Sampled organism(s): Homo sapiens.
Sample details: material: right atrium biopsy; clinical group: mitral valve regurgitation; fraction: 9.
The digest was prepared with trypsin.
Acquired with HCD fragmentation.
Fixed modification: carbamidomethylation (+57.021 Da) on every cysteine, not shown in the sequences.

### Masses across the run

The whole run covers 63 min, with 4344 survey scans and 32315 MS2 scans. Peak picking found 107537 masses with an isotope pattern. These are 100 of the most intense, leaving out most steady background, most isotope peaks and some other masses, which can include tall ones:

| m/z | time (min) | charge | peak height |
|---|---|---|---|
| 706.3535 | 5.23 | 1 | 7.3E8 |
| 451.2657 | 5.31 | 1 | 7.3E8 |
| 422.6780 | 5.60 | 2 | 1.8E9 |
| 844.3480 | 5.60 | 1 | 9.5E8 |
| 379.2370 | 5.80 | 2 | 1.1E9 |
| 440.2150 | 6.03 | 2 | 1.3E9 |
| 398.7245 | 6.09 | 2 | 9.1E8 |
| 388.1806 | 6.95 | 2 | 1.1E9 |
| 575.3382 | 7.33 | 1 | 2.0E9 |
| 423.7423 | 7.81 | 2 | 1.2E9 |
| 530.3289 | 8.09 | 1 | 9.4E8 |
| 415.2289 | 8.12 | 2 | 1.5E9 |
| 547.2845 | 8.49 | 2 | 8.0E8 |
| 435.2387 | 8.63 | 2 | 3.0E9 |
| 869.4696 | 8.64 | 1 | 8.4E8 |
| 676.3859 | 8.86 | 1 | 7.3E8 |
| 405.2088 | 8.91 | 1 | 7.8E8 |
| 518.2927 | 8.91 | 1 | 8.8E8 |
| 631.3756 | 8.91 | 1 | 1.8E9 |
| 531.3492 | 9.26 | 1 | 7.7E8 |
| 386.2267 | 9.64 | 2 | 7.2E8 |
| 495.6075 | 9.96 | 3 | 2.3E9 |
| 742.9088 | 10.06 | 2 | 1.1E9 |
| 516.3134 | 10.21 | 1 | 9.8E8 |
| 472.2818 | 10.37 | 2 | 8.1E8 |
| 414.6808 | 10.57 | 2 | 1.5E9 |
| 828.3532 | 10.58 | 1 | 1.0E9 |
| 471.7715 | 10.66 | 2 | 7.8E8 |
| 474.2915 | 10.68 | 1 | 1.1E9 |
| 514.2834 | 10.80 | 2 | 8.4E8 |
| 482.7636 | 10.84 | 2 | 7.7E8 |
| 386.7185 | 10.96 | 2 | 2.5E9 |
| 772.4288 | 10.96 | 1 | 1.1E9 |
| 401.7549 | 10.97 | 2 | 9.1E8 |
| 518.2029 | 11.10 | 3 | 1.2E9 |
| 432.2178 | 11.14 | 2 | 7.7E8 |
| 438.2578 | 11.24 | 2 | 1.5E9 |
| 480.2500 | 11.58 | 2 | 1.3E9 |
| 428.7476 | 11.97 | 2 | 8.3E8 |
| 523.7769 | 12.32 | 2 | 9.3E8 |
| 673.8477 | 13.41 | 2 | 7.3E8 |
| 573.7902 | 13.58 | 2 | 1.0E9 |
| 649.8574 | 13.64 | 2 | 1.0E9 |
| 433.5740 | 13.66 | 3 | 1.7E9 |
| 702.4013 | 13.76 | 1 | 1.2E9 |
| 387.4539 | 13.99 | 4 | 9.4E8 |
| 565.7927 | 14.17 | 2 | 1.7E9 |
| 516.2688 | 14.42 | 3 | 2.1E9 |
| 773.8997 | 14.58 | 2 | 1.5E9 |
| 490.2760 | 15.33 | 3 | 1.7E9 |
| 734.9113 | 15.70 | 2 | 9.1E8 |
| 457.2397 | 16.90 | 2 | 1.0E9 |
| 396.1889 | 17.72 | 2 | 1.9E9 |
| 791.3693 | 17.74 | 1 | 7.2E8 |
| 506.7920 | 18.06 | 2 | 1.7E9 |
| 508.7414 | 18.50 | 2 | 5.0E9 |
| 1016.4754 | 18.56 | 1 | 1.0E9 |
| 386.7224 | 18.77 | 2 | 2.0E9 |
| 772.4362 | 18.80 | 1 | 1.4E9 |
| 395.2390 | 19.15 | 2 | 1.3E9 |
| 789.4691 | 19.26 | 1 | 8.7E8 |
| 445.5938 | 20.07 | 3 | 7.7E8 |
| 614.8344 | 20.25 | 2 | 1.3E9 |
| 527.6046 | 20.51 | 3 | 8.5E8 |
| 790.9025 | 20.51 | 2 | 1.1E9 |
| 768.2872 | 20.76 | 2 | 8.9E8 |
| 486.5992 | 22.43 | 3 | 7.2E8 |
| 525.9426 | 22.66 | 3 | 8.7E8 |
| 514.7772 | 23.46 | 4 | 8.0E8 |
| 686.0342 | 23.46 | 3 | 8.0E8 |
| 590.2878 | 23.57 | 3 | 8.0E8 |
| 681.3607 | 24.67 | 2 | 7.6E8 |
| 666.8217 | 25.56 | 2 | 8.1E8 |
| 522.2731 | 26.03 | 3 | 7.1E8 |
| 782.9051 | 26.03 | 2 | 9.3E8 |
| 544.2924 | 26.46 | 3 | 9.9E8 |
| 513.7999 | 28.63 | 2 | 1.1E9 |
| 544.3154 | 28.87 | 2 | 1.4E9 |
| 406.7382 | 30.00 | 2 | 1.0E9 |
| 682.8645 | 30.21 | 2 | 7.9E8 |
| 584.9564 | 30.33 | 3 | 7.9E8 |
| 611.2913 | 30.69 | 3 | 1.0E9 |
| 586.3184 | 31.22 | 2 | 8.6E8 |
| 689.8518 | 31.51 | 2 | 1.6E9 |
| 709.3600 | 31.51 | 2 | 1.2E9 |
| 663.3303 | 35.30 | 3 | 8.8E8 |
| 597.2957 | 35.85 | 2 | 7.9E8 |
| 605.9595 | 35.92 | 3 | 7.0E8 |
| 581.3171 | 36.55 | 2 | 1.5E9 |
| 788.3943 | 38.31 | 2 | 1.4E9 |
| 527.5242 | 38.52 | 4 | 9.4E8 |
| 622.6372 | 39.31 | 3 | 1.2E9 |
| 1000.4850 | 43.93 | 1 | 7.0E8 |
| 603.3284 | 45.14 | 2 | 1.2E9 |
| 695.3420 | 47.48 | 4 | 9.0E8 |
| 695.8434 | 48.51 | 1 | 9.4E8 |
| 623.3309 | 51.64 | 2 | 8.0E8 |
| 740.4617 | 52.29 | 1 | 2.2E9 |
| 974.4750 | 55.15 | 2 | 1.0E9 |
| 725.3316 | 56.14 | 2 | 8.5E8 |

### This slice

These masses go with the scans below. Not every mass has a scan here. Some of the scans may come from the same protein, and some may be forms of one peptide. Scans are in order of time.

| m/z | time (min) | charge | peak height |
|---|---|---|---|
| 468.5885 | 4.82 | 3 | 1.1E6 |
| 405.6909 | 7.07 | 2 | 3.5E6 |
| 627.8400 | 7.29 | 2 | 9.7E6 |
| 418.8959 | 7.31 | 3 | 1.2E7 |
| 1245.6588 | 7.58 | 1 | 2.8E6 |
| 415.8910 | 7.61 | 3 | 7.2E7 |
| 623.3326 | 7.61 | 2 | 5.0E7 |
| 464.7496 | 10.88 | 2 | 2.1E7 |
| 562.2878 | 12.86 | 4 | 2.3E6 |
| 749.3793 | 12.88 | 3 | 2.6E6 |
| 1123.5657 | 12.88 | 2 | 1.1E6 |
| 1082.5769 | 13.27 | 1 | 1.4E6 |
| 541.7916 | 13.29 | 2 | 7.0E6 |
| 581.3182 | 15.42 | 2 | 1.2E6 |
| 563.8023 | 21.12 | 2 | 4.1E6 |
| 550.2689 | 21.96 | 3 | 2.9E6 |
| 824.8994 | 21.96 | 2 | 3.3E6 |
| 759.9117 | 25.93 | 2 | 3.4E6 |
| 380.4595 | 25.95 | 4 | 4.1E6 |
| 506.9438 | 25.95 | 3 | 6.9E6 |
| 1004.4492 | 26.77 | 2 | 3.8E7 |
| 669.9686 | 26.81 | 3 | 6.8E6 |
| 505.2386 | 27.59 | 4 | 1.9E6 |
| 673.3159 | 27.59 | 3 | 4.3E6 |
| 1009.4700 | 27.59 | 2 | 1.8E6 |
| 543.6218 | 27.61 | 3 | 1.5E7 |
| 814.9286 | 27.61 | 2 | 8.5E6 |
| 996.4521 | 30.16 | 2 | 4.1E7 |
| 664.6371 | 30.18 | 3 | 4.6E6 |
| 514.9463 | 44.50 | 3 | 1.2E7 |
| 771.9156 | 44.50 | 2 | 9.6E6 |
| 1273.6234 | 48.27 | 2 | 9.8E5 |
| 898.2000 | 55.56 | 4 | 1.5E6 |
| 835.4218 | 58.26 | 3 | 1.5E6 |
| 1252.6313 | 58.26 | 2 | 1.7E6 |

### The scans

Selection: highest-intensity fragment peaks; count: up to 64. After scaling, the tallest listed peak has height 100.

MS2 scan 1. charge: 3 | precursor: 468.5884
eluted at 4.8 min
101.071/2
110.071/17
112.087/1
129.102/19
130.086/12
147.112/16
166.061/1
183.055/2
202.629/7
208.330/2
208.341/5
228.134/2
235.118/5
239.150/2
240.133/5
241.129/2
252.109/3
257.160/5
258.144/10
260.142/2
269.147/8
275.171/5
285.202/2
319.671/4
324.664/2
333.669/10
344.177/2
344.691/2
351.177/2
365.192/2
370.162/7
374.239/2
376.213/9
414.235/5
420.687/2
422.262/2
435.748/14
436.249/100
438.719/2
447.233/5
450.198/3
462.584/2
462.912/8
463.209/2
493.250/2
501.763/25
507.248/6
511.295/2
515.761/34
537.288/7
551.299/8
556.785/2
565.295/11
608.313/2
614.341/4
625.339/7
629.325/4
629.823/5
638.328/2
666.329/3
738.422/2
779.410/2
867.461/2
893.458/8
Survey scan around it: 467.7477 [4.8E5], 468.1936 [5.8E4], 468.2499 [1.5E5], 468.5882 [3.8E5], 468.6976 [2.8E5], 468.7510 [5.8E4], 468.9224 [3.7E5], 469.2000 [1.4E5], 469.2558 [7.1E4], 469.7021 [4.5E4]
Peak labels: {"147.112": "y1", "275.171": "y2", "374.239": "y3", "511.295": "y4", "625.339": "y5", "738.422": "y6", "867.461": "y7", "285.202": "b2", "422.262": "b3", "537.288": "b4", "269.147": "b4++", "666.329": "b5", "333.669": "b5++", "779.410": "b6", "893.458": "b7", "447.233": "b7++", "515.761": "b8++", "565.295": "b9++", "629.325": "b10++", "129.102": "y1-H2O", "130.086": "y1-NH3", "257.160": "y2-H2O", "258.144": "y2-NH3", "608.313": "y5-NH3", "202.629": "b3-H2O++", "260.142": "b4-H2O++", "324.664": "b5-H2O++", "438.719": "b7-NH3++", "507.248": "b8-NH3++", "556.785": "b9-NH3++", "462.584": "precursor-H2O+++", "462.912": "precursor-NH3+++", "228.134": "IN internal", "252.109": "NH internal", "351.177": "NHV internal", "365.192": "INH internal", "101.071": "imm Q", "110.071": "imm H", "112.087": "imm R-NH3", "629.823": "b10++ iso1"}
Leading candidate: RKHDEINHVQK
Est. probability: 99%
Lower-ranked matches: nothing close
Protein: Histone acetyltransferase KAT8 (KAT8, Q9H7Z6)

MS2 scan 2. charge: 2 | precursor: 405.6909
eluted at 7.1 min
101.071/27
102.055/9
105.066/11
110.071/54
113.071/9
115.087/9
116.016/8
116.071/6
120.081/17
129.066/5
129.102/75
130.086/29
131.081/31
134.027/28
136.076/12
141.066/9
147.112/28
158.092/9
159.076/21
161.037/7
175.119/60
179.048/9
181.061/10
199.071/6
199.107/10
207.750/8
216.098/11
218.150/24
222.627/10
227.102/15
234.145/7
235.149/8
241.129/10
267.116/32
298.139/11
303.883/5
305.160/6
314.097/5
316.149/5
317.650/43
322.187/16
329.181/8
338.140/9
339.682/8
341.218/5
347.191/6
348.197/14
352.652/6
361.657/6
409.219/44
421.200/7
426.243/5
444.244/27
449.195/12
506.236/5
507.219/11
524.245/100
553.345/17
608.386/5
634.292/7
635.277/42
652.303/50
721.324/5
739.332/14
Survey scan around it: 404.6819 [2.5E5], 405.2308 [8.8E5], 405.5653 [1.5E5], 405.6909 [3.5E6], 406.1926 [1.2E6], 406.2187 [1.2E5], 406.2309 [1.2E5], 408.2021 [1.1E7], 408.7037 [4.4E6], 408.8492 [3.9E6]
Peak labels: nothing assigned
Leading candidate: none found

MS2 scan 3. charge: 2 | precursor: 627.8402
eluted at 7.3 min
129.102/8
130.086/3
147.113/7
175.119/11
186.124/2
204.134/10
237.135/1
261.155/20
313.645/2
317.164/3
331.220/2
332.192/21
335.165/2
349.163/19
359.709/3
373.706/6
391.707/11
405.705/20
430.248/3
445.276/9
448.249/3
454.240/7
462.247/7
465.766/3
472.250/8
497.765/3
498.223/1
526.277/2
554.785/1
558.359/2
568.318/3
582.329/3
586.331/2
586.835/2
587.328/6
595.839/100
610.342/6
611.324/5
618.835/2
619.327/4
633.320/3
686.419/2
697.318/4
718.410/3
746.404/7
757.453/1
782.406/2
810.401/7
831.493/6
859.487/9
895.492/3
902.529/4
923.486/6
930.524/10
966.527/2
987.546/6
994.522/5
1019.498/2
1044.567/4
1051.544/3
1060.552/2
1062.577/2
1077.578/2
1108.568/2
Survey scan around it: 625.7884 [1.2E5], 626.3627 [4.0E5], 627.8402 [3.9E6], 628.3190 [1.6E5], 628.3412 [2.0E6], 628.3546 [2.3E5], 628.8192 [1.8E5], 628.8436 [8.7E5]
Peak labels: {"147.113": "y1", "204.134": "y2", "261.155": "y3", "332.192": "y4", "445.276": "y5", "558.359": "y6", "686.419": "y8", "757.453": "y9", "498.223": "b4", "313.645": "b6++", "697.318": "b7", "349.163": "b7++", "810.401": "b8", "405.705": "b8++", "923.486": "b9", "462.247": "b9++", "994.522": "b10", "497.765": "b10++", "1051.544": "b11", "526.277": "b11++", "1108.568": "b12", "554.785": "b12++", "129.102": "y1-H2O", "130.086": "y1-NH3", "186.124": "y2-H2O", "633.320": "b7-CH4SO", "746.404": "b8-CH4SO", "859.487": "b9-CH4SO", "930.524": "b10-CH4SO", "987.546": "b11-CH4SO", "1044.567": "b12-CH4SO", "782.406": "a8", "895.492": "a9", "966.527": "a10", "595.839": "precursor-CH4SO++", "618.835": "precursor-H2O++", "619.327": "precursor-NH3++"}
Leading candidate: RM[Oxidation]GHAGAIIAGGK
Est. probability: 99%
Lower-ranked matches: nothing close
Protein: Succinate--CoA ligase [ADP/GDP-forming] subunit alpha, mitochondrial (SUCLG1, P53597)

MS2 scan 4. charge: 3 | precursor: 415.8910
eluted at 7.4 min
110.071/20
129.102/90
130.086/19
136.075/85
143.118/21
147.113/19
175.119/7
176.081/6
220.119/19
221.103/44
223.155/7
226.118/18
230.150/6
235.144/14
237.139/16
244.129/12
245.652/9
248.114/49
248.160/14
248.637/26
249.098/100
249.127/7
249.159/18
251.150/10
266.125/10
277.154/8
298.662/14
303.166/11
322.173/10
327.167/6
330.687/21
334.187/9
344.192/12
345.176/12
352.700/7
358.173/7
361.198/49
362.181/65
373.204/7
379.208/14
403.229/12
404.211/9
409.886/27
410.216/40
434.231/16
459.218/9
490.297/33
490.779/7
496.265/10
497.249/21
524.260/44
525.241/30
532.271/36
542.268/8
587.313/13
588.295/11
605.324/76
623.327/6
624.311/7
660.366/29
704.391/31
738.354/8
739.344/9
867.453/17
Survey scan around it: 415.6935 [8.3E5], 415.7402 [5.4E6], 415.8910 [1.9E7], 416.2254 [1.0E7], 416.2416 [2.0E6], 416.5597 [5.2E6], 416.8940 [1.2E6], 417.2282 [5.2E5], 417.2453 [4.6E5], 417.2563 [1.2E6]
Peak labels: {"147.113": "y1", "248.160": "y2", "490.297": "y4", "245.652": "y4++", "605.324": "y5", "303.166": "y5++", "704.391": "y6", "352.700": "y6++", "867.453": "y7", "434.231": "y7++", "373.204": "y9+++", "266.125": "b2", "379.208": "b3", "542.268": "b4", "129.102": "y1-H2O", "130.086": "y1-NH3", "230.150": "y2-H2O", "344.192": "y3-H2O", "345.176": "y3-NH3", "237.139": "y4-NH3++", "587.313": "y5-H2O", "588.295": "y5-NH3", "248.114": "b2-H2O", "249.098": "b2-NH3", "361.198": "b3-H2O", "362.181": "b3-NH3", "524.260": "b4-H2O", "525.241": "b4-NH3", "623.327": "b5-H2O", "624.311": "b5-NH3", "738.354": "b6-H2O", "739.344": "b6-NH3", "409.886": "precursor-H2O+++", "410.216": "precursor-NH3+++", "223.155": "HL-CO internal", "244.129": "DK internal", "249.159": "LY-CO internal", "251.150": "HL internal", "277.154": "LY internal", "358.173": "DKN internal", "459.218": "DKNT internal", "110.071": "imm H", "136.075": "imm Y"}
Leading candidate: QHLYVDKNTK
Est. probability: 99%
Lower-ranked matches: nothing close
Protein: Succinate--CoA ligase [ADP/GDP-forming] subunit alpha, mitochondrial (SUCLG1, P53597)

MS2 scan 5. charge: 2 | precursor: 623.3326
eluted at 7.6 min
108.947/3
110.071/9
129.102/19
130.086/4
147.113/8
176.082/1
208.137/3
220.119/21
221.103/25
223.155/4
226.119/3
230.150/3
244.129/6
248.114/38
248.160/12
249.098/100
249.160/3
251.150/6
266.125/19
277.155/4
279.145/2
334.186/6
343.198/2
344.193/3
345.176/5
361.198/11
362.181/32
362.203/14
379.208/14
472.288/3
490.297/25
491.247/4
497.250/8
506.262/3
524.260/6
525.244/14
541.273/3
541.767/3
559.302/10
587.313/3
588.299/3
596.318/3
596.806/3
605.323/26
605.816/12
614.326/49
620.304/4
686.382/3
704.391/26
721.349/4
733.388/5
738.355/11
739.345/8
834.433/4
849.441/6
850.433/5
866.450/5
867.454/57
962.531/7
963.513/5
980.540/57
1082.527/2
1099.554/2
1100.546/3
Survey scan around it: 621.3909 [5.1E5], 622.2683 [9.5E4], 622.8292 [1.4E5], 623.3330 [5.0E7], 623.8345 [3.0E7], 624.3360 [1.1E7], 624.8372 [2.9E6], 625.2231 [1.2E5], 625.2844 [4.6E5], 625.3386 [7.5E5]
Same neutral mass as scan 4, at another charge and at about the same time. Recurring here: scan 4's b2, b3, y1, y2, y4, y5, y6 and y7.
Peak labels: {"147.113": "y1", "248.160": "y2", "362.203": "y3", "490.297": "y4", "605.323": "y5", "704.391": "y6", "867.454": "y7", "980.540": "y8", "559.302": "y9++", "266.125": "b2", "379.208": "b3", "1099.554": "b9", "129.102": "y1-H2O", "130.086": "y1-NH3", "230.150": "y2-H2O", "344.193": "y3-H2O", "345.176": "y3-NH3", "472.288": "y4-H2O", "587.313": "y5-H2O", "588.299": "y5-NH3", "686.382": "y6-H2O", "849.441": "y7-H2O", "850.433": "y7-NH3", "962.531": "y8-H2O", "963.513": "y8-NH3", "248.114": "b2-H2O", "249.098": "b2-NH3", "361.198": "b3-H2O", "362.181": "b3-NH3", "524.260": "b4-H2O", "525.244": "b4-NH3", "738.355": "b6-H2O", "739.345": "b6-NH3", "866.450": "b7-H2O", "491.247": "b8-NH3++", "1082.527": "b9-NH3", "541.273": "b9-H2O++", "541.767": "b9-NH3++", "614.326": "precursor-H2O++", "223.155": "HL-CO internal", "244.129": "DK internal", "249.160": "LY-CO internal", "251.150": "HL internal", "277.155": "LY internal", "343.198": "VDK internal", "506.262": "YVDK internal", "110.071": "imm H"}
Leading candidate: QHLYVDKNTK
Est. probability: 99%
Lower-ranked matches: nothing close
Protein: Succinate--CoA ligase [ADP/GDP-forming] subunit alpha, mitochondrial (SUCLG1, P53597)

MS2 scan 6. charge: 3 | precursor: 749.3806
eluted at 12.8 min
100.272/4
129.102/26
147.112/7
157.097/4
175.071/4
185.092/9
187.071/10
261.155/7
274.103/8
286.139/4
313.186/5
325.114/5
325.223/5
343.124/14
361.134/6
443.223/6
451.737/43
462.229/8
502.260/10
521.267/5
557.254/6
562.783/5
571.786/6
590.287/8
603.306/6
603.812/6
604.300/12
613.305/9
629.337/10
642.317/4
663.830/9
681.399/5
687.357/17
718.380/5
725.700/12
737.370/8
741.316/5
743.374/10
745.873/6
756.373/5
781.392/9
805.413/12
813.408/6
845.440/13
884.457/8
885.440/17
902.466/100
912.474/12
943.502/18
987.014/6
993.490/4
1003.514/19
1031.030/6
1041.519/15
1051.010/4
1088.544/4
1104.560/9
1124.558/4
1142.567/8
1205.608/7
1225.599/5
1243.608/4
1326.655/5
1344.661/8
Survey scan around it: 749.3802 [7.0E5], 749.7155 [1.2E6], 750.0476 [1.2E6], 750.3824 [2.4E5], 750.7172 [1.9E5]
Peak labels: {"147.112": "y1", "261.155": "y2", "462.229": "y4", "590.287": "y5", "718.380": "y6", "805.413": "y7", "902.466": "y8", "451.737": "y8++", "1003.514": "y9", "502.260": "y9++", "1104.560": "y10", "1205.608": "y11", "603.306": "y11++", "745.873": "y14++", "781.392": "y15++", "845.440": "y16++", "943.502": "y18++", "987.014": "y19++", "687.357": "y20+++", "725.700": "y21+++", "187.071": "b2", "274.103": "b3", "361.134": "b4", "557.254": "b6", "813.408": "b9", "912.474": "b10", "1041.519": "b11", "521.267": "b11++", "1142.567": "b12", "571.786": "b12++", "1243.608": "b13", "1344.661": "b14", "993.490": "b20++", "129.102": "y1-H2O", "884.457": "y8-H2O", "885.440": "y8-NH3", "443.223": "y8-NH3++", "343.124": "b4-H2O", "1124.558": "b12-H2O", "562.783": "b12-H2O++", "1225.599": "b13-H2O", "613.305": "b13-H2O++", "1326.655": "b14-H2O", "663.830": "b14-H2O++", "743.374": "precursor-H2O+++", "157.097": "GV internal", "175.071": "SS internal", "185.092": "SP internal", "286.139": "GVE internal", "313.186": "PSK internal", "325.223": "PVK internal", "642.317": "PSKQSN internal", "603.812": "y11++ iso1"}
Leading candidate: ADSSPVKAGVETTTPSKQSNNK
Est. probability: 99%
Lower-ranked matches: nothing close
Protein: Immunoglobulin lambda constant 2 (IGLC2, P0DOY2) (or a close relative)

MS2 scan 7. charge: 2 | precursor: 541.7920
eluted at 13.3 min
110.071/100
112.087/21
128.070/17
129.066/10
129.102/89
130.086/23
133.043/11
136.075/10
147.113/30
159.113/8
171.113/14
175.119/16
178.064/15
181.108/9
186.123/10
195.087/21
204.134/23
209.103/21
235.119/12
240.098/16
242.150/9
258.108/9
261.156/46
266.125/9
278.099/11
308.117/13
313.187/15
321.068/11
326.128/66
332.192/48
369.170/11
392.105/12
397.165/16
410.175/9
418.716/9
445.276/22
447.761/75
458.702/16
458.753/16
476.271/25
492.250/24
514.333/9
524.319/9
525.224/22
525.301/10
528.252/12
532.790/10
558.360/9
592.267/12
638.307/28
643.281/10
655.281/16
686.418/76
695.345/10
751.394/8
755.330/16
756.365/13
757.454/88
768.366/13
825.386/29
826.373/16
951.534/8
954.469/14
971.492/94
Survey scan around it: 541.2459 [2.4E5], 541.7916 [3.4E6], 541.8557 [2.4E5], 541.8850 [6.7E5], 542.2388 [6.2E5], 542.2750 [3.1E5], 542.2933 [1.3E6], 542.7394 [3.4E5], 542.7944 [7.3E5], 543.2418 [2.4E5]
Against scan 3, this peptide measures about 172.10 Da lighter. Recurring here: that scan's y1, y2, y3, y4, y5, y6, y8 and y9. Moved by the same mass: that scan's b4 to 326.128 (b3 here), b7 to 525.224 (b6 here), b8 to 638.307 (b7 here), b9 to 751.394 (b8 here).
Peak labels: {"147.113": "y1", "204.134": "y2", "261.156": "y3", "332.192": "y4", "445.276": "y5", "558.360": "y6", "686.418": "y8", "757.454": "y9", "447.761": "y10++", "951.534": "y11", "476.271": "y11++", "326.128": "b3", "397.165": "b4", "525.224": "b6", "638.307": "b7", "751.394": "b8", "129.102": "y1-H2O", "130.086": "y1-NH3", "186.123": "y2-H2O", "308.117": "b3-H2O", "369.170": "a4", "532.790": "precursor-H2O++", "129.066": "AG internal", "181.108": "HA-CO internal", "195.087": "GH internal", "209.103": "HA internal", "242.150": "GAI internal", "266.125": "GHA internal", "313.187": "AGAI internal", "110.071": "imm H"}
Leading candidate: MGHAGAIIAGGK
Est. probability: 99%
Lower-ranked matches: nothing close
Protein: Succinate--CoA ligase [ADP/GDP-forming] subunit alpha, mitochondrial (SUCLG1, P53597)

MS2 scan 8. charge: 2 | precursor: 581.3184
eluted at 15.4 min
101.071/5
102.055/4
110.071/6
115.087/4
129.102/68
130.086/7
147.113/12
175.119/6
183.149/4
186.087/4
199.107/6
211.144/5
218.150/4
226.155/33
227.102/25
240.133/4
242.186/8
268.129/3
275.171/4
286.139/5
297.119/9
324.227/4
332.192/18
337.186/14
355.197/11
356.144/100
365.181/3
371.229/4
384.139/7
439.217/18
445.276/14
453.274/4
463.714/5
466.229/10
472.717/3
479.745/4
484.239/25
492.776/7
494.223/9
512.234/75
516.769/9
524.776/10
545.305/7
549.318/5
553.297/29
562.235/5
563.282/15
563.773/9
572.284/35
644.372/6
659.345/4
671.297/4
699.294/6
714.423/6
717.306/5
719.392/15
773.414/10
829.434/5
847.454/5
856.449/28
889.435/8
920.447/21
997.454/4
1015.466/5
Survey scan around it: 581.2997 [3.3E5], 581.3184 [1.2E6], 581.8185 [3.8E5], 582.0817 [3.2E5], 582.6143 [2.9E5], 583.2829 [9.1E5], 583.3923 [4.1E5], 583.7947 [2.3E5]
Peak labels: {"175.119": "y1", "545.305": "y4", "644.372": "y5", "773.414": "y6", "920.447": "y7", "524.776": "y8++", "242.186": "b2", "856.449": "y7-CH4SO", "492.776": "y8-CH4SO++", "365.181": "b6-NH3++", "549.318": "precursor-CH4SO++", "101.071": "imm Q", "102.055": "imm E"}
Leading candidate: LKM[Oxidation]EVEQLR
Est. probability: 90%
Lower-ranked matches: nothing close
Protein: Guanine nucleotide-binding protein G(I)/G(S)/G(O) subunit gamma-11 (GNG11, P61952)

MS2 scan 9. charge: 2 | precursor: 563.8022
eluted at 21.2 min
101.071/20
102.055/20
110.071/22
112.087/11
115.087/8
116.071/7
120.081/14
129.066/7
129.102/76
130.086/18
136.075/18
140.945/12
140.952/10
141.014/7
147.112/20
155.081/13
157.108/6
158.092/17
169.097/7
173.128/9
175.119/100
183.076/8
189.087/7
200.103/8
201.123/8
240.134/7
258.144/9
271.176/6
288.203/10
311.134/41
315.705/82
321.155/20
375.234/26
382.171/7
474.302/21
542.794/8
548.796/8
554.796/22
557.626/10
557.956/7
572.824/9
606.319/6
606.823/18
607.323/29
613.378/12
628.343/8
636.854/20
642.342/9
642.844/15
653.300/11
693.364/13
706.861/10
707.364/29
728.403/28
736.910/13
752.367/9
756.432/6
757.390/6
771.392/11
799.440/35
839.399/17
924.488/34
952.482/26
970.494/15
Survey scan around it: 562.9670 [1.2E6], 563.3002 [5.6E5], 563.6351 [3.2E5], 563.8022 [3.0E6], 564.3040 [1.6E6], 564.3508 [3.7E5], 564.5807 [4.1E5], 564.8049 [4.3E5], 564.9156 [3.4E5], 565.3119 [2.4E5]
Peak labels: {"175.119": "y1", "288.203": "y2", "375.234": "y3", "474.302": "y4", "315.705": "y5++", "183.076": "b2", "311.134": "b3", "382.171": "b4", "653.300": "b6", "752.367": "b7", "839.399": "b8", "952.482": "b9", "157.108": "y1-H2O", "158.092": "y1-NH3", "271.176": "y2-NH3", "613.378": "y5-NH3", "728.403": "y6-NH3", "799.440": "y7-NH3", "155.081": "a2", "924.488": "a9", "554.796": "precursor-H2O++", "173.128": "SL-CO internal", "200.103": "AQ internal", "201.123": "SL internal", "101.071": "imm Q", "112.087": "imm R-NH3"}
Leading candidate: [Gln->pyro-Glu]-QAQADRVSLR
Est. probability: 99%
Lower-ranked matches: nothing close
Protein: HLA class I histocompatibility antigen, C alpha chain (HLA-C, P10321)

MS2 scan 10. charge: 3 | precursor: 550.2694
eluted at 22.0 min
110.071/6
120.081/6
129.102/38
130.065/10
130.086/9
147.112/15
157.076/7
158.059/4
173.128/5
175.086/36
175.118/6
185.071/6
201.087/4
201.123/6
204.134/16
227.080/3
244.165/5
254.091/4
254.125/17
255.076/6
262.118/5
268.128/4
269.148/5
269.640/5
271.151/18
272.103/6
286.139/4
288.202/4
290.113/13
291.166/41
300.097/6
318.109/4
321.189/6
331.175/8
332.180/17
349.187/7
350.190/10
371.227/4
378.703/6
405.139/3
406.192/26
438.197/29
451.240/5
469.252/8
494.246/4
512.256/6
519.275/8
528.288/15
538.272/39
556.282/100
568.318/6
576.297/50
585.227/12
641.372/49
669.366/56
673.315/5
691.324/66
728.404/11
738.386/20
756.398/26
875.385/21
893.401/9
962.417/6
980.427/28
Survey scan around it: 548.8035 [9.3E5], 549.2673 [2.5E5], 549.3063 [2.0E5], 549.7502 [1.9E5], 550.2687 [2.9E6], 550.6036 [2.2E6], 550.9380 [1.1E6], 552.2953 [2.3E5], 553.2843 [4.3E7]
Peak labels: {"147.112": "y1", "204.134": "y2", "291.166": "y3", "406.192": "y4", "519.275": "y5", "576.297": "y6", "691.324": "y7", "893.401": "y8", "980.427": "y9", "512.256": "y14+++", "271.151": "b2", "469.252": "b4", "556.282": "b5", "669.366": "b6", "756.398": "b7", "378.703": "b7++", "129.102": "y1-H2O", "130.086": "y1-NH3", "673.315": "y7-H2O", "875.385": "y8-H2O", "438.197": "y8-H2O++", "962.417": "y9-H2O", "254.125": "b2-NH3", "350.190": "b3-H2O", "451.240": "b4-H2O", "538.272": "b5-H2O", "269.640": "b5-H2O++", "738.386": "b7-H2O", "528.288": "a5", "641.372": "a6", "728.404": "a7", "173.128": "SI-CO internal", "201.123": "SI internal", "262.118": "SW[Oxidation]-CO internal", "268.128": "PTS-H2O internal", "272.103": "SW[Oxidation]-H2O internal", "286.139": "PTS internal", "290.113": "SW[Oxidation] internal", "318.109": "W[Oxidation]D internal", "405.139": "SW[Oxidation]D internal"}
Leading candidate: NRPTSISW[Oxidation]DGLDSGK
Est. probability: 90%
Lower-ranked matches: nothing close
Protein: Phosphatidylethanolamine-binding protein 1 (PEBP1, P30086)

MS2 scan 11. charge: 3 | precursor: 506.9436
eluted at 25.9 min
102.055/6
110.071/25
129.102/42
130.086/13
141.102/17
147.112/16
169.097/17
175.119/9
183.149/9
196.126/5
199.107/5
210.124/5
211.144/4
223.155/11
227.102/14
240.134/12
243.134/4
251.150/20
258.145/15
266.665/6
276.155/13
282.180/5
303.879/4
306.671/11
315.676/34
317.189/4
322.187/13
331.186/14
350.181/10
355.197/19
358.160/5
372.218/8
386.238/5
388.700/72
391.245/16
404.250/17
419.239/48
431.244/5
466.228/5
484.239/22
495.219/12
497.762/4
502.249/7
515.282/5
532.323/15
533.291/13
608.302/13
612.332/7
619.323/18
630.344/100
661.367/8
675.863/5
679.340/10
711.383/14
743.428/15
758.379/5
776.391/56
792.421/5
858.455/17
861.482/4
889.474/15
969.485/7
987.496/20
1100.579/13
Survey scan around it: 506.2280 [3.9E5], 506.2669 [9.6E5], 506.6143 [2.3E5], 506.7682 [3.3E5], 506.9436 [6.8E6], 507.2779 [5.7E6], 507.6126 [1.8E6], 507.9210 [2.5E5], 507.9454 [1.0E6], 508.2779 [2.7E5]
Peak labels: {"147.112": "y1", "276.155": "y2", "404.250": "y3", "533.291": "y4", "630.344": "y5", "315.676": "y5++", "743.428": "y6", "372.218": "y6++", "858.455": "y7", "987.496": "y8", "1100.579": "y9", "619.323": "y10++", "675.863": "y11++", "711.383": "y12++", "169.097": "b2", "282.180": "b3", "419.239": "b4", "210.124": "b4++", "532.323": "b5", "266.665": "b5++", "661.367": "b6", "331.186": "b6++", "776.391": "b7", "388.700": "b7++", "889.474": "b8", "129.102": "y1-H2O", "130.086": "y1-NH3", "258.145": "y2-H2O", "386.238": "y3-H2O", "515.282": "y4-H2O", "612.332": "y5-H2O", "306.671": "y5-H2O++", "969.485": "y8-H2O", "758.379": "b7-H2O", "141.102": "a2", "391.245": "a4", "861.482": "a8", "183.149": "LP-CO internal", "199.107": "PE-CO internal", "211.144": "LP internal", "223.155": "LH-CO internal", "227.102": "PE internal", "243.134": "IE internal", "251.150": "LH internal", "322.187": "ALH internal", "355.197": "PEK internal", "358.160": "IED internal", "484.239": "PEKE internal", "495.219": "HIED internal", "102.055": "imm E", "110.071": "imm H"}
Leading candidate: PALHIEDLPEKEK
Est. probability: 99%
Lower-ranked matches: nothing close
Protein: Guanine nucleotide-binding protein G(I)/G(S)/G(O) subunit gamma-11 (GNG11, P61952)

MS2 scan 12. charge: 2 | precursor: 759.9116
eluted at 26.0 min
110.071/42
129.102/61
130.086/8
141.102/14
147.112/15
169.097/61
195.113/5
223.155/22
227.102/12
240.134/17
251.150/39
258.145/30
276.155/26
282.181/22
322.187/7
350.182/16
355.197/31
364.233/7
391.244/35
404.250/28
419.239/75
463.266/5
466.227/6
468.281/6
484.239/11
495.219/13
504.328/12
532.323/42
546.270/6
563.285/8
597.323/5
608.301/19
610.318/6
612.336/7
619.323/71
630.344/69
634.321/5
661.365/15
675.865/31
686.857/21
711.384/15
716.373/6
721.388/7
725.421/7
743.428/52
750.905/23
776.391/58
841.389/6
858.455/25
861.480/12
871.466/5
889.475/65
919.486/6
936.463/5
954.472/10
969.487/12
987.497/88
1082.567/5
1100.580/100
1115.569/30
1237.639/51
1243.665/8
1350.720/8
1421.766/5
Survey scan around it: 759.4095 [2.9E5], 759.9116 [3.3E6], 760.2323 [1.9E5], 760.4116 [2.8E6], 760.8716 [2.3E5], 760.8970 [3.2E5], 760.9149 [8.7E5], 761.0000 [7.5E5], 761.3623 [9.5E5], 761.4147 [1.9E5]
Same neutral mass as scan 11, in a different charge state and at about the same time. The peaks in common include scan 11's y5, y6, y7, y8, y9, y10++, y11++ and y12++.
Peak labels: {"147.112": "y1", "276.155": "y2", "404.250": "y3", "630.344": "y5", "743.428": "y6", "858.455": "y7", "987.497": "y8", "1100.580": "y9", "1237.639": "y10", "619.323": "y10++", "1350.720": "y11", "675.865": "y11++", "1421.766": "y12", "711.384": "y12++", "169.097": "b2", "282.181": "b3", "419.239": "b4", "532.323": "b5", "661.365": "b6", "776.391": "b7", "889.475": "b8", "1115.569": "b10", "1243.665": "b11", "686.857": "b12++", "129.102": "y1-H2O", "130.086": "y1-NH3", "258.145": "y2-H2O", "612.336": "y5-H2O", "725.421": "y6-H2O", "969.487": "y8-H2O", "1082.567": "y9-H2O", "610.318": "y10-H2O++", "871.466": "b8-H2O", "141.102": "a2", "391.244": "a4", "504.328": "a5", "861.480": "a8", "750.905": "precursor-H2O++", "223.155": "LH-CO internal", "227.102": "PE internal", "251.150": "LH internal", "322.187": "ALH internal", "355.197": "PEK internal", "364.233": "LHI internal", "468.281": "LPEK internal", "484.239": "PEKE internal", "495.219": "HIED internal", "110.071": "imm H"}
Leading candidate: PALHIEDLPEKEK
Est. probability: 99%
Lower-ranked matches: nothing close
Protein: Guanine nucleotide-binding protein G(I)/G(S)/G(O) subunit gamma-11 (GNG11, P61952)

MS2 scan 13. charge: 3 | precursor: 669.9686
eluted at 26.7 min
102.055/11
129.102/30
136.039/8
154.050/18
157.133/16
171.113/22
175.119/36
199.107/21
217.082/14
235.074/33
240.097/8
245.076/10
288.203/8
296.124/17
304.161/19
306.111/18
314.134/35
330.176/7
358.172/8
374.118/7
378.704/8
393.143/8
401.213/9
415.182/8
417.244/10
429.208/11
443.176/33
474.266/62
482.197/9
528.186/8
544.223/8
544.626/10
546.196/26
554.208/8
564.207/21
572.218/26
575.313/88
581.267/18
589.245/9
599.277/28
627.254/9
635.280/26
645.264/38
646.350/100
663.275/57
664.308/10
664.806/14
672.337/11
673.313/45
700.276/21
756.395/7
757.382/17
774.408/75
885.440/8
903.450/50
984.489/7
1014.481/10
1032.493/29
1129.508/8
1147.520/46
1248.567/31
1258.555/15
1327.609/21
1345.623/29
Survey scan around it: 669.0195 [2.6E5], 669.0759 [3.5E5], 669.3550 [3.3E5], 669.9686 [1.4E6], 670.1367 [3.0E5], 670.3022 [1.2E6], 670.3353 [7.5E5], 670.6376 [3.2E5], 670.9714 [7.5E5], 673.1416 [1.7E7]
Peak labels: {"175.119": "y1", "304.161": "y2", "417.244": "y3", "474.266": "y4", "575.313": "y5", "646.350": "y6", "774.408": "y7", "903.450": "y8", "1032.493": "y9", "1147.520": "y10", "1248.567": "y11", "1345.623": "y12", "673.313": "y12++", "235.074": "b2", "306.111": "b3", "393.143": "b4", "564.207": "b7", "663.275": "b8", "756.395": "y7-H2O", "757.382": "y7-NH3", "378.704": "y7-H2O++", "885.440": "y8-H2O", "1014.481": "y9-H2O", "1129.508": "y10-H2O", "1327.609": "y12-H2O", "664.308": "y12-H2O++", "664.806": "y12-NH3++", "546.196": "b7-H2O", "599.277": "b8-CH4SO", "645.264": "b8-H2O", "635.280": "a8", "171.113": "GL internal", "199.107": "PT internal", "217.082": "TD internal", "245.076": "DE internal", "296.124": "PTD-H2O internal", "314.134": "PTD internal", "358.172": "QATG internal", "374.118": "DEE internal", "443.176": "PTDE internal", "572.218": "PTDEE internal", "700.276": "PTDEEQ internal", "102.055": "imm E"}
Leading candidate: SM[Oxidation]ASGGGVPTDEEQATGLER
Est. probability: 99%
Lower-ranked matches: nothing close
Protein: Cytochrome c oxidase subunit 5B, mitochondrial (COX5B, P10606)

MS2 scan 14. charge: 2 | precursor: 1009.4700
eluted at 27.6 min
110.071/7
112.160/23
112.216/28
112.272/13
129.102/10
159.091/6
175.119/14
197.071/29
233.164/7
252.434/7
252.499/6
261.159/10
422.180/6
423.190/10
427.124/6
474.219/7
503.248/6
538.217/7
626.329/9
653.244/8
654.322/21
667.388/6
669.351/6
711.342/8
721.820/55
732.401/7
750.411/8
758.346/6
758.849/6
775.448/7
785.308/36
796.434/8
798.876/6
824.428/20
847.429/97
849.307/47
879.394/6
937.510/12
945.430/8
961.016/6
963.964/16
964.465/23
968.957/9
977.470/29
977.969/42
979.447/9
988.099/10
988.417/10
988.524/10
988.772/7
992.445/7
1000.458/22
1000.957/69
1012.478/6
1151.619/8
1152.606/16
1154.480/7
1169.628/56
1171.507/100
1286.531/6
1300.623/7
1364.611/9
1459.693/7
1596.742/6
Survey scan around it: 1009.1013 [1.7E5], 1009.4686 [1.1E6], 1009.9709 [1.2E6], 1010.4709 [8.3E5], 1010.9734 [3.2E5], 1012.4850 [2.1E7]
Peak labels: {"175.119": "y1", "422.180": "y3", "1171.507": "y9", "1286.531": "y10", "721.820": "y11++", "879.394": "y14++", "261.159": "b2", "732.401": "b6", "847.429": "b7", "1459.693": "b12", "1596.742": "b13", "798.876": "b13++", "1154.480": "y9-NH3", "233.164": "a2", "1000.458": "precursor-H2O++", "1000.957": "precursor-NH3++", "110.071": "imm H"}
Leading candidate: FLISDRDPQCNLHCSR
Est. probability: 90%
Lower-ranked matches: nothing close
Protein: SPARC-related modular calcium-binding protein 1 (SMOC1, Q9H4F8)

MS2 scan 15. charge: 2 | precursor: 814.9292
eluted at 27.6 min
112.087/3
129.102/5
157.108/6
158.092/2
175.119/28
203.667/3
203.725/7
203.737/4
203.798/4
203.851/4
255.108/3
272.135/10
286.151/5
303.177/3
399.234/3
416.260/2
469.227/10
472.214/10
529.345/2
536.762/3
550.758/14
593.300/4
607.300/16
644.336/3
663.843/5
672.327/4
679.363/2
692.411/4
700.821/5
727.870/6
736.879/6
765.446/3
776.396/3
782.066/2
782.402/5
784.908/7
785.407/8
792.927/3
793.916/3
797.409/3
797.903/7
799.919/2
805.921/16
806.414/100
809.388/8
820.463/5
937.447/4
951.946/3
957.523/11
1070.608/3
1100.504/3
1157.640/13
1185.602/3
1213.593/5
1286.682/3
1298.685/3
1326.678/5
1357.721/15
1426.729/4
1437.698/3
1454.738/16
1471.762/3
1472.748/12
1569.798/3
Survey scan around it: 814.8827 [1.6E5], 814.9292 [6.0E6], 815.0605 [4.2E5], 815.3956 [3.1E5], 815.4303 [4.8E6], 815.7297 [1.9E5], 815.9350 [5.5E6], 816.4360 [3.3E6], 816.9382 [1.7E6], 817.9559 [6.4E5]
Peak labels: {"175.119": "y1", "303.177": "y2", "416.260": "y3", "529.345": "y4", "692.411": "y5", "820.463": "y6", "957.523": "y7", "1070.608": "y8", "1157.640": "y9", "1286.682": "y10", "1357.721": "y11", "679.363": "y11++", "1472.748": "y12", "736.879": "y12++", "272.135": "b2", "472.214": "b4", "672.327": "b6", "809.388": "b7", "937.447": "b8", "469.227": "b8++", "1100.504": "b9", "550.758": "b9++", "1213.593": "b10", "607.300": "b10++", "1326.678": "b11", "663.843": "b11++", "1454.738": "b12", "727.870": "b12++", "157.108": "y1-H2O", "158.092": "y1-NH3", "286.151": "y2-NH3", "399.234": "y3-NH3", "255.108": "b2-NH3", "1437.698": "b12-NH3", "644.336": "a6", "1185.602": "a10", "1298.685": "a11", "805.921": "precursor-H2O++", "806.414": "precursor-NH3++", "112.087": "imm R-NH3"}
Leading candidate: RDAESIHQYLLQR
Est. probability: 99%
Lower-ranked matches: nothing close
Protein: Puromycin-sensitive aminopeptidase (NPEPPS, P55786)

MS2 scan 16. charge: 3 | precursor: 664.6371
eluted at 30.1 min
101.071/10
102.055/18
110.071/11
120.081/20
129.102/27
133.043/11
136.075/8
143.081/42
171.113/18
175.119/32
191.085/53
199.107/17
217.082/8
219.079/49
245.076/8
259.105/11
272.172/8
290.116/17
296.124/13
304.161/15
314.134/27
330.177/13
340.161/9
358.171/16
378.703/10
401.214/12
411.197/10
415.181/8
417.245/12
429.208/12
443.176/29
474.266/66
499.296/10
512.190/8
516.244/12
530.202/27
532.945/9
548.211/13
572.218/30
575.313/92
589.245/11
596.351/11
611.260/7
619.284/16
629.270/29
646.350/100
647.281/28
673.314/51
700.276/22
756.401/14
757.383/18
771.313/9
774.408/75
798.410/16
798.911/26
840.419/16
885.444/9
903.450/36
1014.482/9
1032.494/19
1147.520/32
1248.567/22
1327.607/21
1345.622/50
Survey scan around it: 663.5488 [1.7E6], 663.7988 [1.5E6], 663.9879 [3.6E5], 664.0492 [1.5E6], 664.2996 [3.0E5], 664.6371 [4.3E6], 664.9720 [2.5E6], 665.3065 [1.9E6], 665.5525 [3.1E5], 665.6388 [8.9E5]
Relative to scan 13, the neutral mass is about 15.99 Da lighter. Shared peaks include scan 13's y6, y7, y8, y9, y10, y11, y12 and y12++. Shifted by that mass: scan 13's b2 to 219.079, b3 to 290.116, b7 to 548.211, b8 to 647.281.
Peak labels: {"175.119": "y1", "304.161": "y2", "417.245": "y3", "474.266": "y4", "575.313": "y5", "646.350": "y6", "774.408": "y7", "903.450": "y8", "1032.494": "y9", "1147.520": "y10", "1248.567": "y11", "1345.622": "y12", "673.314": "y12++", "219.079": "b2", "290.116": "b3", "548.211": "b7", "647.281": "b8", "756.401": "y7-H2O", "757.383": "y7-NH3", "378.703": "y7-H2O++", "885.444": "y8-H2O", "1014.482": "y9-H2O", "1327.607": "y12-H2O", "530.202": "b7-H2O", "629.270": "b8-H2O", "191.085": "a2", "619.284": "a8", "171.113": "GL internal", "199.107": "PT internal", "217.082": "TD internal", "245.076": "DE internal", "259.105": "SGGG internal", "296.124": "PTD-H2O internal", "314.134": "PTD internal", "358.171": "QATG internal", "443.176": "PTDE internal", "572.218": "PTDEE internal", "700.276": "PTDEEQ internal", "101.071": "imm Q", "102.055": "imm E"}
Leading candidate: SMASGGGVPTDEEQATGLER
Est. probability: 99%
Lower-ranked matches: nothing close
Protein: Cytochrome c oxidase subunit 5B, mitochondrial (COX5B, P10606)

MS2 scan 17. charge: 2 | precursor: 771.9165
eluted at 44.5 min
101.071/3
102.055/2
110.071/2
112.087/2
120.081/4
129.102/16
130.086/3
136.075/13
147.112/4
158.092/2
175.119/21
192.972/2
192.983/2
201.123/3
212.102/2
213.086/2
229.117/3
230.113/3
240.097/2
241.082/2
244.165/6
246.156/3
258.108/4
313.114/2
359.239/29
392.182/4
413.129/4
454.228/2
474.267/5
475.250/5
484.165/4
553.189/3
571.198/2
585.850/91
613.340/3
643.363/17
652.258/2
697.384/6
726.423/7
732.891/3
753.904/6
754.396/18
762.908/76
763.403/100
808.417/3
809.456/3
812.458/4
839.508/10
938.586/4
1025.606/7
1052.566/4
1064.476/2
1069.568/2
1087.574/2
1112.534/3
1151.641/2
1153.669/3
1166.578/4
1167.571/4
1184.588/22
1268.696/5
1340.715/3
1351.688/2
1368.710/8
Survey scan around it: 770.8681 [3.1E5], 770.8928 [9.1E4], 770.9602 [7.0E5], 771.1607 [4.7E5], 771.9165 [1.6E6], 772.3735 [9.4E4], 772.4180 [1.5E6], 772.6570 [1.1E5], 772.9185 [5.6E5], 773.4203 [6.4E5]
Peak labels: {"175.119": "y1", "246.156": "y2", "359.239": "y3", "474.267": "y4", "585.850": "y11++", "643.363": "y12++", "258.108": "b2", "1069.568": "b10", "1184.588": "b11", "1368.710": "b13", "158.092": "y1-NH3", "613.340": "y5-NH3", "726.423": "y6-NH3", "839.508": "y7-NH3", "1025.606": "y9-NH3", "1153.669": "y11-NH3", "1268.696": "y12-NH3", "240.097": "b2-H2O", "241.082": "b2-NH3", "413.129": "b4-NH3", "484.165": "b5-NH3", "571.198": "b6-NH3", "1166.578": "b11-H2O", "1167.571": "b11-NH3", "1351.688": "b13-NH3", "101.071": "a1", "230.113": "a2", "1340.715": "a13", "762.908": "precursor-H2O++", "763.403": "precursor-NH3++", "201.123": "DI-CO internal", "229.117": "DI internal", "102.055": "imm E", "112.087": "imm R-NH3"}
Leading candidate: QEN[Deamidated]GASVILRDIAR
Est. probability: 90%
Lower-ranked matches: nothing close
Protein: Elongation factor 1-delta (EEF1D, P29692)

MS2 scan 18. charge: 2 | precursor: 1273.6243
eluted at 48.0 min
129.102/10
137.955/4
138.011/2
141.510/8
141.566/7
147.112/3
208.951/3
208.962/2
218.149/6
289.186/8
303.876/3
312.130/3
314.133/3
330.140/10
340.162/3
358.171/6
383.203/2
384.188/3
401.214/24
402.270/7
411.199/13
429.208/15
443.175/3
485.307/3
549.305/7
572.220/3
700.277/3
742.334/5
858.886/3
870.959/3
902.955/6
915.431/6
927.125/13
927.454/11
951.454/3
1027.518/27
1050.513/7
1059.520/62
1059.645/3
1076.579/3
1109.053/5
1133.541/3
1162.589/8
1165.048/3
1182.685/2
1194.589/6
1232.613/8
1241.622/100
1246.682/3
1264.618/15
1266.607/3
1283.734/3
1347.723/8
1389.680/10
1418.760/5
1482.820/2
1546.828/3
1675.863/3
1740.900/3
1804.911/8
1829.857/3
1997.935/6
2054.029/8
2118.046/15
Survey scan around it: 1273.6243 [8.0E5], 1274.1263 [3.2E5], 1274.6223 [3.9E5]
Peak labels: {"147.112": "y1", "218.149": "y2", "289.186": "y3", "402.270": "y4", "549.305": "y5", "1076.579": "y9", "1246.682": "y11", "1347.723": "y12", "1418.760": "y13", "1546.828": "y14", "1675.863": "y15", "1804.911": "y16", "902.955": "y16++", "2118.046": "y19", "1059.520": "y19++", "1109.053": "y20++", "1194.589": "y23++", "330.140": "b5", "429.208": "b6", "742.334": "b9", "1997.935": "b20", "1165.048": "b23++", "129.102": "y1-H2O", "485.307": "y5-CH4SO", "1182.685": "y11-CH4SO", "1283.734": "y12-CH4SO", "1482.820": "y14-CH4SO", "1740.900": "y16-CH4SO", "870.959": "y16-CH4SO++", "2054.029": "y19-CH4SO", "1027.518": "y19-CH4SO++", "1050.513": "y19-H2O++", "1162.589": "y23-CH4SO++", "312.130": "b5-H2O", "411.199": "b6-H2O", "401.214": "a6", "1241.622": "precursor-CH4SO++", "1264.618": "precursor-H2O++", "314.133": "PTD internal", "358.171": "QATG internal", "443.175": "PTDE internal", "572.220": "PTDEE internal", "700.277": "PTDEEQ internal"}
Leading candidate: ASGGGVPTDEEQATGLEREIM[Oxidation]LAAK
Est. probability: 99%
Lower-ranked matches: nothing close
Protein: Cytochrome c oxidase subunit 5B, mitochondrial (COX5B, P10606)

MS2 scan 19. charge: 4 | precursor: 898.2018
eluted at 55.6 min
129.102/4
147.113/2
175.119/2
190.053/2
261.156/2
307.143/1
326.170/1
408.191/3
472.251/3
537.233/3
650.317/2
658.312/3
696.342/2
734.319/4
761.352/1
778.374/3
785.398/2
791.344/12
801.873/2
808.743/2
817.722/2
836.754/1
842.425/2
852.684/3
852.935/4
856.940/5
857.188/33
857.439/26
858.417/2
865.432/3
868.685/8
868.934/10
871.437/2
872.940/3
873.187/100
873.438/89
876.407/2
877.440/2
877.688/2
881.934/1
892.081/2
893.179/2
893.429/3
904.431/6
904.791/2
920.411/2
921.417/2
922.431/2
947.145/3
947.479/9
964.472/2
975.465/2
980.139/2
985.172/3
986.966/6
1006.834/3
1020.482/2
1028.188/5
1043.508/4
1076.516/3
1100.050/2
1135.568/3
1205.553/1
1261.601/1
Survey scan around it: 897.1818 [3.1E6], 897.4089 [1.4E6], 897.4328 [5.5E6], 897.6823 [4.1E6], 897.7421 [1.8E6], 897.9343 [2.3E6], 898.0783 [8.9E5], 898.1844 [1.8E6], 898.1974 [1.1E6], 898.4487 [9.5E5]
Peak labels: {"175.119": "y1", "734.319": "y6", "791.344": "y7", "904.431": "y8", "975.465": "y9", "1076.516": "y10", "1205.553": "y11", "872.940": "y16++", "801.873": "b14++", "858.417": "b15++", "986.966": "b17++", "658.312": "b17+++", "1043.508": "b18++", "1100.050": "b19++", "1135.568": "b20++", "873.438": "y16++ iso1"}
Leading candidate: M[Oxidation]GATKEEREDTPIQLQELLALETALGGQCVDR as its M+2 isotope
Est. probability: 90%
Lower-ranked matches: nothing close
Protein: Telethonin (TCAP, O15273)

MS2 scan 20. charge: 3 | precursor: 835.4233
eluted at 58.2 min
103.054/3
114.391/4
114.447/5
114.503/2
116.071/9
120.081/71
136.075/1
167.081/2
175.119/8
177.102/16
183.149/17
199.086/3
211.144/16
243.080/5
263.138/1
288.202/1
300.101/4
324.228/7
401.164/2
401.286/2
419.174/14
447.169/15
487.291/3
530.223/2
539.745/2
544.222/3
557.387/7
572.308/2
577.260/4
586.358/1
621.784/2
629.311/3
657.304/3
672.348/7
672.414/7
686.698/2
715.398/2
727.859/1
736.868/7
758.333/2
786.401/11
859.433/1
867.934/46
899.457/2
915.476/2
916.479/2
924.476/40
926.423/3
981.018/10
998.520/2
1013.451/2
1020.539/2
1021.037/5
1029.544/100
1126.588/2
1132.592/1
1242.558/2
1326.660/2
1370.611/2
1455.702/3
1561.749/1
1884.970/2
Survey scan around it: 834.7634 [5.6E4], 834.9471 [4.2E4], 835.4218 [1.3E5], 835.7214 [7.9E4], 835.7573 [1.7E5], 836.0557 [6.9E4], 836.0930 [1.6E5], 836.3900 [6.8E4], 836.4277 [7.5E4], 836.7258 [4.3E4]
Peak labels: {"175.119": "y1", "288.202": "y2", "401.286": "y3", "557.387": "y4", "672.414": "y5", "916.479": "y7", "572.308": "y9++", "672.348": "y11++", "736.868": "y12++", "786.401": "y13++", "867.934": "y14++", "924.476": "y15++", "981.018": "y16++", "1029.544": "y17++", "243.080": "b2", "300.101": "b3", "447.169": "b4", "544.222": "b5", "657.304": "b6", "899.457": "y7-NH3", "998.520": "y8-NH3", "1126.588": "y9-NH3", "1326.660": "y11-NH3", "1455.702": "y12-NH3", "727.859": "y12-H2O++", "915.476": "y15-H2O++", "1020.539": "y17-H2O++", "1021.037": "y17-NH3++", "419.174": "a4", "629.311": "a6", "183.149": "PL-CO internal", "211.144": "PL internal", "263.138": "YV internal", "324.228": "PLI internal", "487.291": "PLIY internal", "586.358": "PLIYV internal", "715.398": "PLIYVE internal", "120.081": "imm F", "136.075": "imm Y"}
Leading candidate: [Gln->pyro-Glu]-QMGFPLIYVEAEQVEDDRLLR
Est. probability: 99%
Lower-ranked matches: nothing close
Protein: Puromycin-sensitive aminopeptidase (NPEPPS, P55786)

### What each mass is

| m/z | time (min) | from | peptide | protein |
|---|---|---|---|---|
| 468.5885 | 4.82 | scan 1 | RKHDEINHVQK | KAT8 |
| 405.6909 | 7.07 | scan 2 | unassigned | - |
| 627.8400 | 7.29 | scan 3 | RM[Oxidation]GHAGAIIAGGK | SUCLG1 |
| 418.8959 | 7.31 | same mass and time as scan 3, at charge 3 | RM[Oxidation]GHAGAIIAGGK | SUCLG1 |
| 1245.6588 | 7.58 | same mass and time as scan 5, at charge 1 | QHLYVDKNTK | SUCLG1 |
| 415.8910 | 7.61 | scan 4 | QHLYVDKNTK | SUCLG1 |
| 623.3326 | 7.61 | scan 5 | QHLYVDKNTK | SUCLG1 |
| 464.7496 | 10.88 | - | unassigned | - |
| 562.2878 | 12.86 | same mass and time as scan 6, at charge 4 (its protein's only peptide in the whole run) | ADSSPVKAGVETTTPSKQSNNK | IGLC2 (or a close relative) (rests on one peptide) |
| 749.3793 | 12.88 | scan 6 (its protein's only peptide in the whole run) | ADSSPVKAGVETTTPSKQSNNK | IGLC2 (or a close relative) (rests on one peptide) |
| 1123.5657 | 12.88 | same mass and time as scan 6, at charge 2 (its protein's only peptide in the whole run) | ADSSPVKAGVETTTPSKQSNNK | IGLC2 (or a close relative) (rests on one peptide) |
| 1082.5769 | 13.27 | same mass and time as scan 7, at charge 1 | MGHAGAIIAGGK | SUCLG1 |
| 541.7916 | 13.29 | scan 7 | MGHAGAIIAGGK | SUCLG1 |
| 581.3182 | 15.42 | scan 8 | LKM[Oxidation]EVEQLR | GNG11 |
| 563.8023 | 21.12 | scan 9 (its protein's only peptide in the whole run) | [Gln->pyro-Glu]-QAQADRVSLR | HLA-C (rests on one peptide) |
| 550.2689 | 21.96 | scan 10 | NRPTSISW[Oxidation]DGLDSGK | PEBP1 |
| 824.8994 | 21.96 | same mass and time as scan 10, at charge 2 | NRPTSISW[Oxidation]DGLDSGK | PEBP1 |
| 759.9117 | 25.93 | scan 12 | PALHIEDLPEKEK | GNG11 |
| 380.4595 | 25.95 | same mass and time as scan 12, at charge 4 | PALHIEDLPEKEK | GNG11 |
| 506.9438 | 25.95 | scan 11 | PALHIEDLPEKEK | GNG11 |
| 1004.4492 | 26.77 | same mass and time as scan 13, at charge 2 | SM[Oxidation]ASGGGVPTDEEQATGLER | COX5B |
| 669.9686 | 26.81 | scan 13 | SM[Oxidation]ASGGGVPTDEEQATGLER | COX5B |
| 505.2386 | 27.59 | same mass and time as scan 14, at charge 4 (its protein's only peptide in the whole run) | FLISDRDPQCNLHCSR | SMOC1 (rests on one peptide) |
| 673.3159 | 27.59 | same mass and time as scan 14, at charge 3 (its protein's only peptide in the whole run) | FLISDRDPQCNLHCSR | SMOC1 (rests on one peptide) |
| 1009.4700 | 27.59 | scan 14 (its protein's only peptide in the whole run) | FLISDRDPQCNLHCSR | SMOC1 (rests on one peptide) |
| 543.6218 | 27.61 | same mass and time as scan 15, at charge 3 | RDAESIHQYLLQR | NPEPPS |
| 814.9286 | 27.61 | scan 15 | RDAESIHQYLLQR | NPEPPS |
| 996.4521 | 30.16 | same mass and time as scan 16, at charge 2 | SMASGGGVPTDEEQATGLER | COX5B |
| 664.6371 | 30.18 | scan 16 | SMASGGGVPTDEEQATGLER | COX5B |
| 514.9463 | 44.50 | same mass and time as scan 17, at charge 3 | QEN[Deamidated]GASVILRDIAR | EEF1D |
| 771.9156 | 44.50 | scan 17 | QEN[Deamidated]GASVILRDIAR | EEF1D |
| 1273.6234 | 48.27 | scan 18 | ASGGGVPTDEEQATGLEREIM[Oxidation]LAAK | COX5B |
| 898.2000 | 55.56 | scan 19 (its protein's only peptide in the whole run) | M[Oxidation]GATKEEREDTPIQLQELLALETALGGQCVDR as its M+2 isotope | TCAP (rests on one peptide) |
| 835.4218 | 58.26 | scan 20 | [Gln->pyro-Glu]-QMGFPLIYVEAEQVEDDRLLR | NPEPPS |
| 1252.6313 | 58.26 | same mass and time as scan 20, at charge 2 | [Gln->pyro-Glu]-QMGFPLIYVEAEQVEDDRLLR | NPEPPS |

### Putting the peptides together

- Scans 3, 4, 5 and 7: 3 peptides of Succinate--CoA ligase [ADP/GDP-forming] subunit alpha, mitochondrial (SUCLG1, P53597). These scans cover residues 48-57 and 296-308 of its 346 residues.
- Scans 8, 11 and 12: 2 peptides of Guanine nucleotide-binding protein G(I)/G(S)/G(O) subunit gamma-11 (GNG11, P61952). These scans cover residues 2-23 of its 73 residues.
- Scans 13, 16 and 18: 2 peptides of Cytochrome c oxidase subunit 5B, mitochondrial (COX5B, P10606). These scans cover residues 30-56 of its 129 residues.
- Scans 15 and 20: 2 peptides of Puromycin-sensitive aminopeptidase (NPEPPS, P55786). These scans cover residues 500-520 and 900-912 of its 919 residues.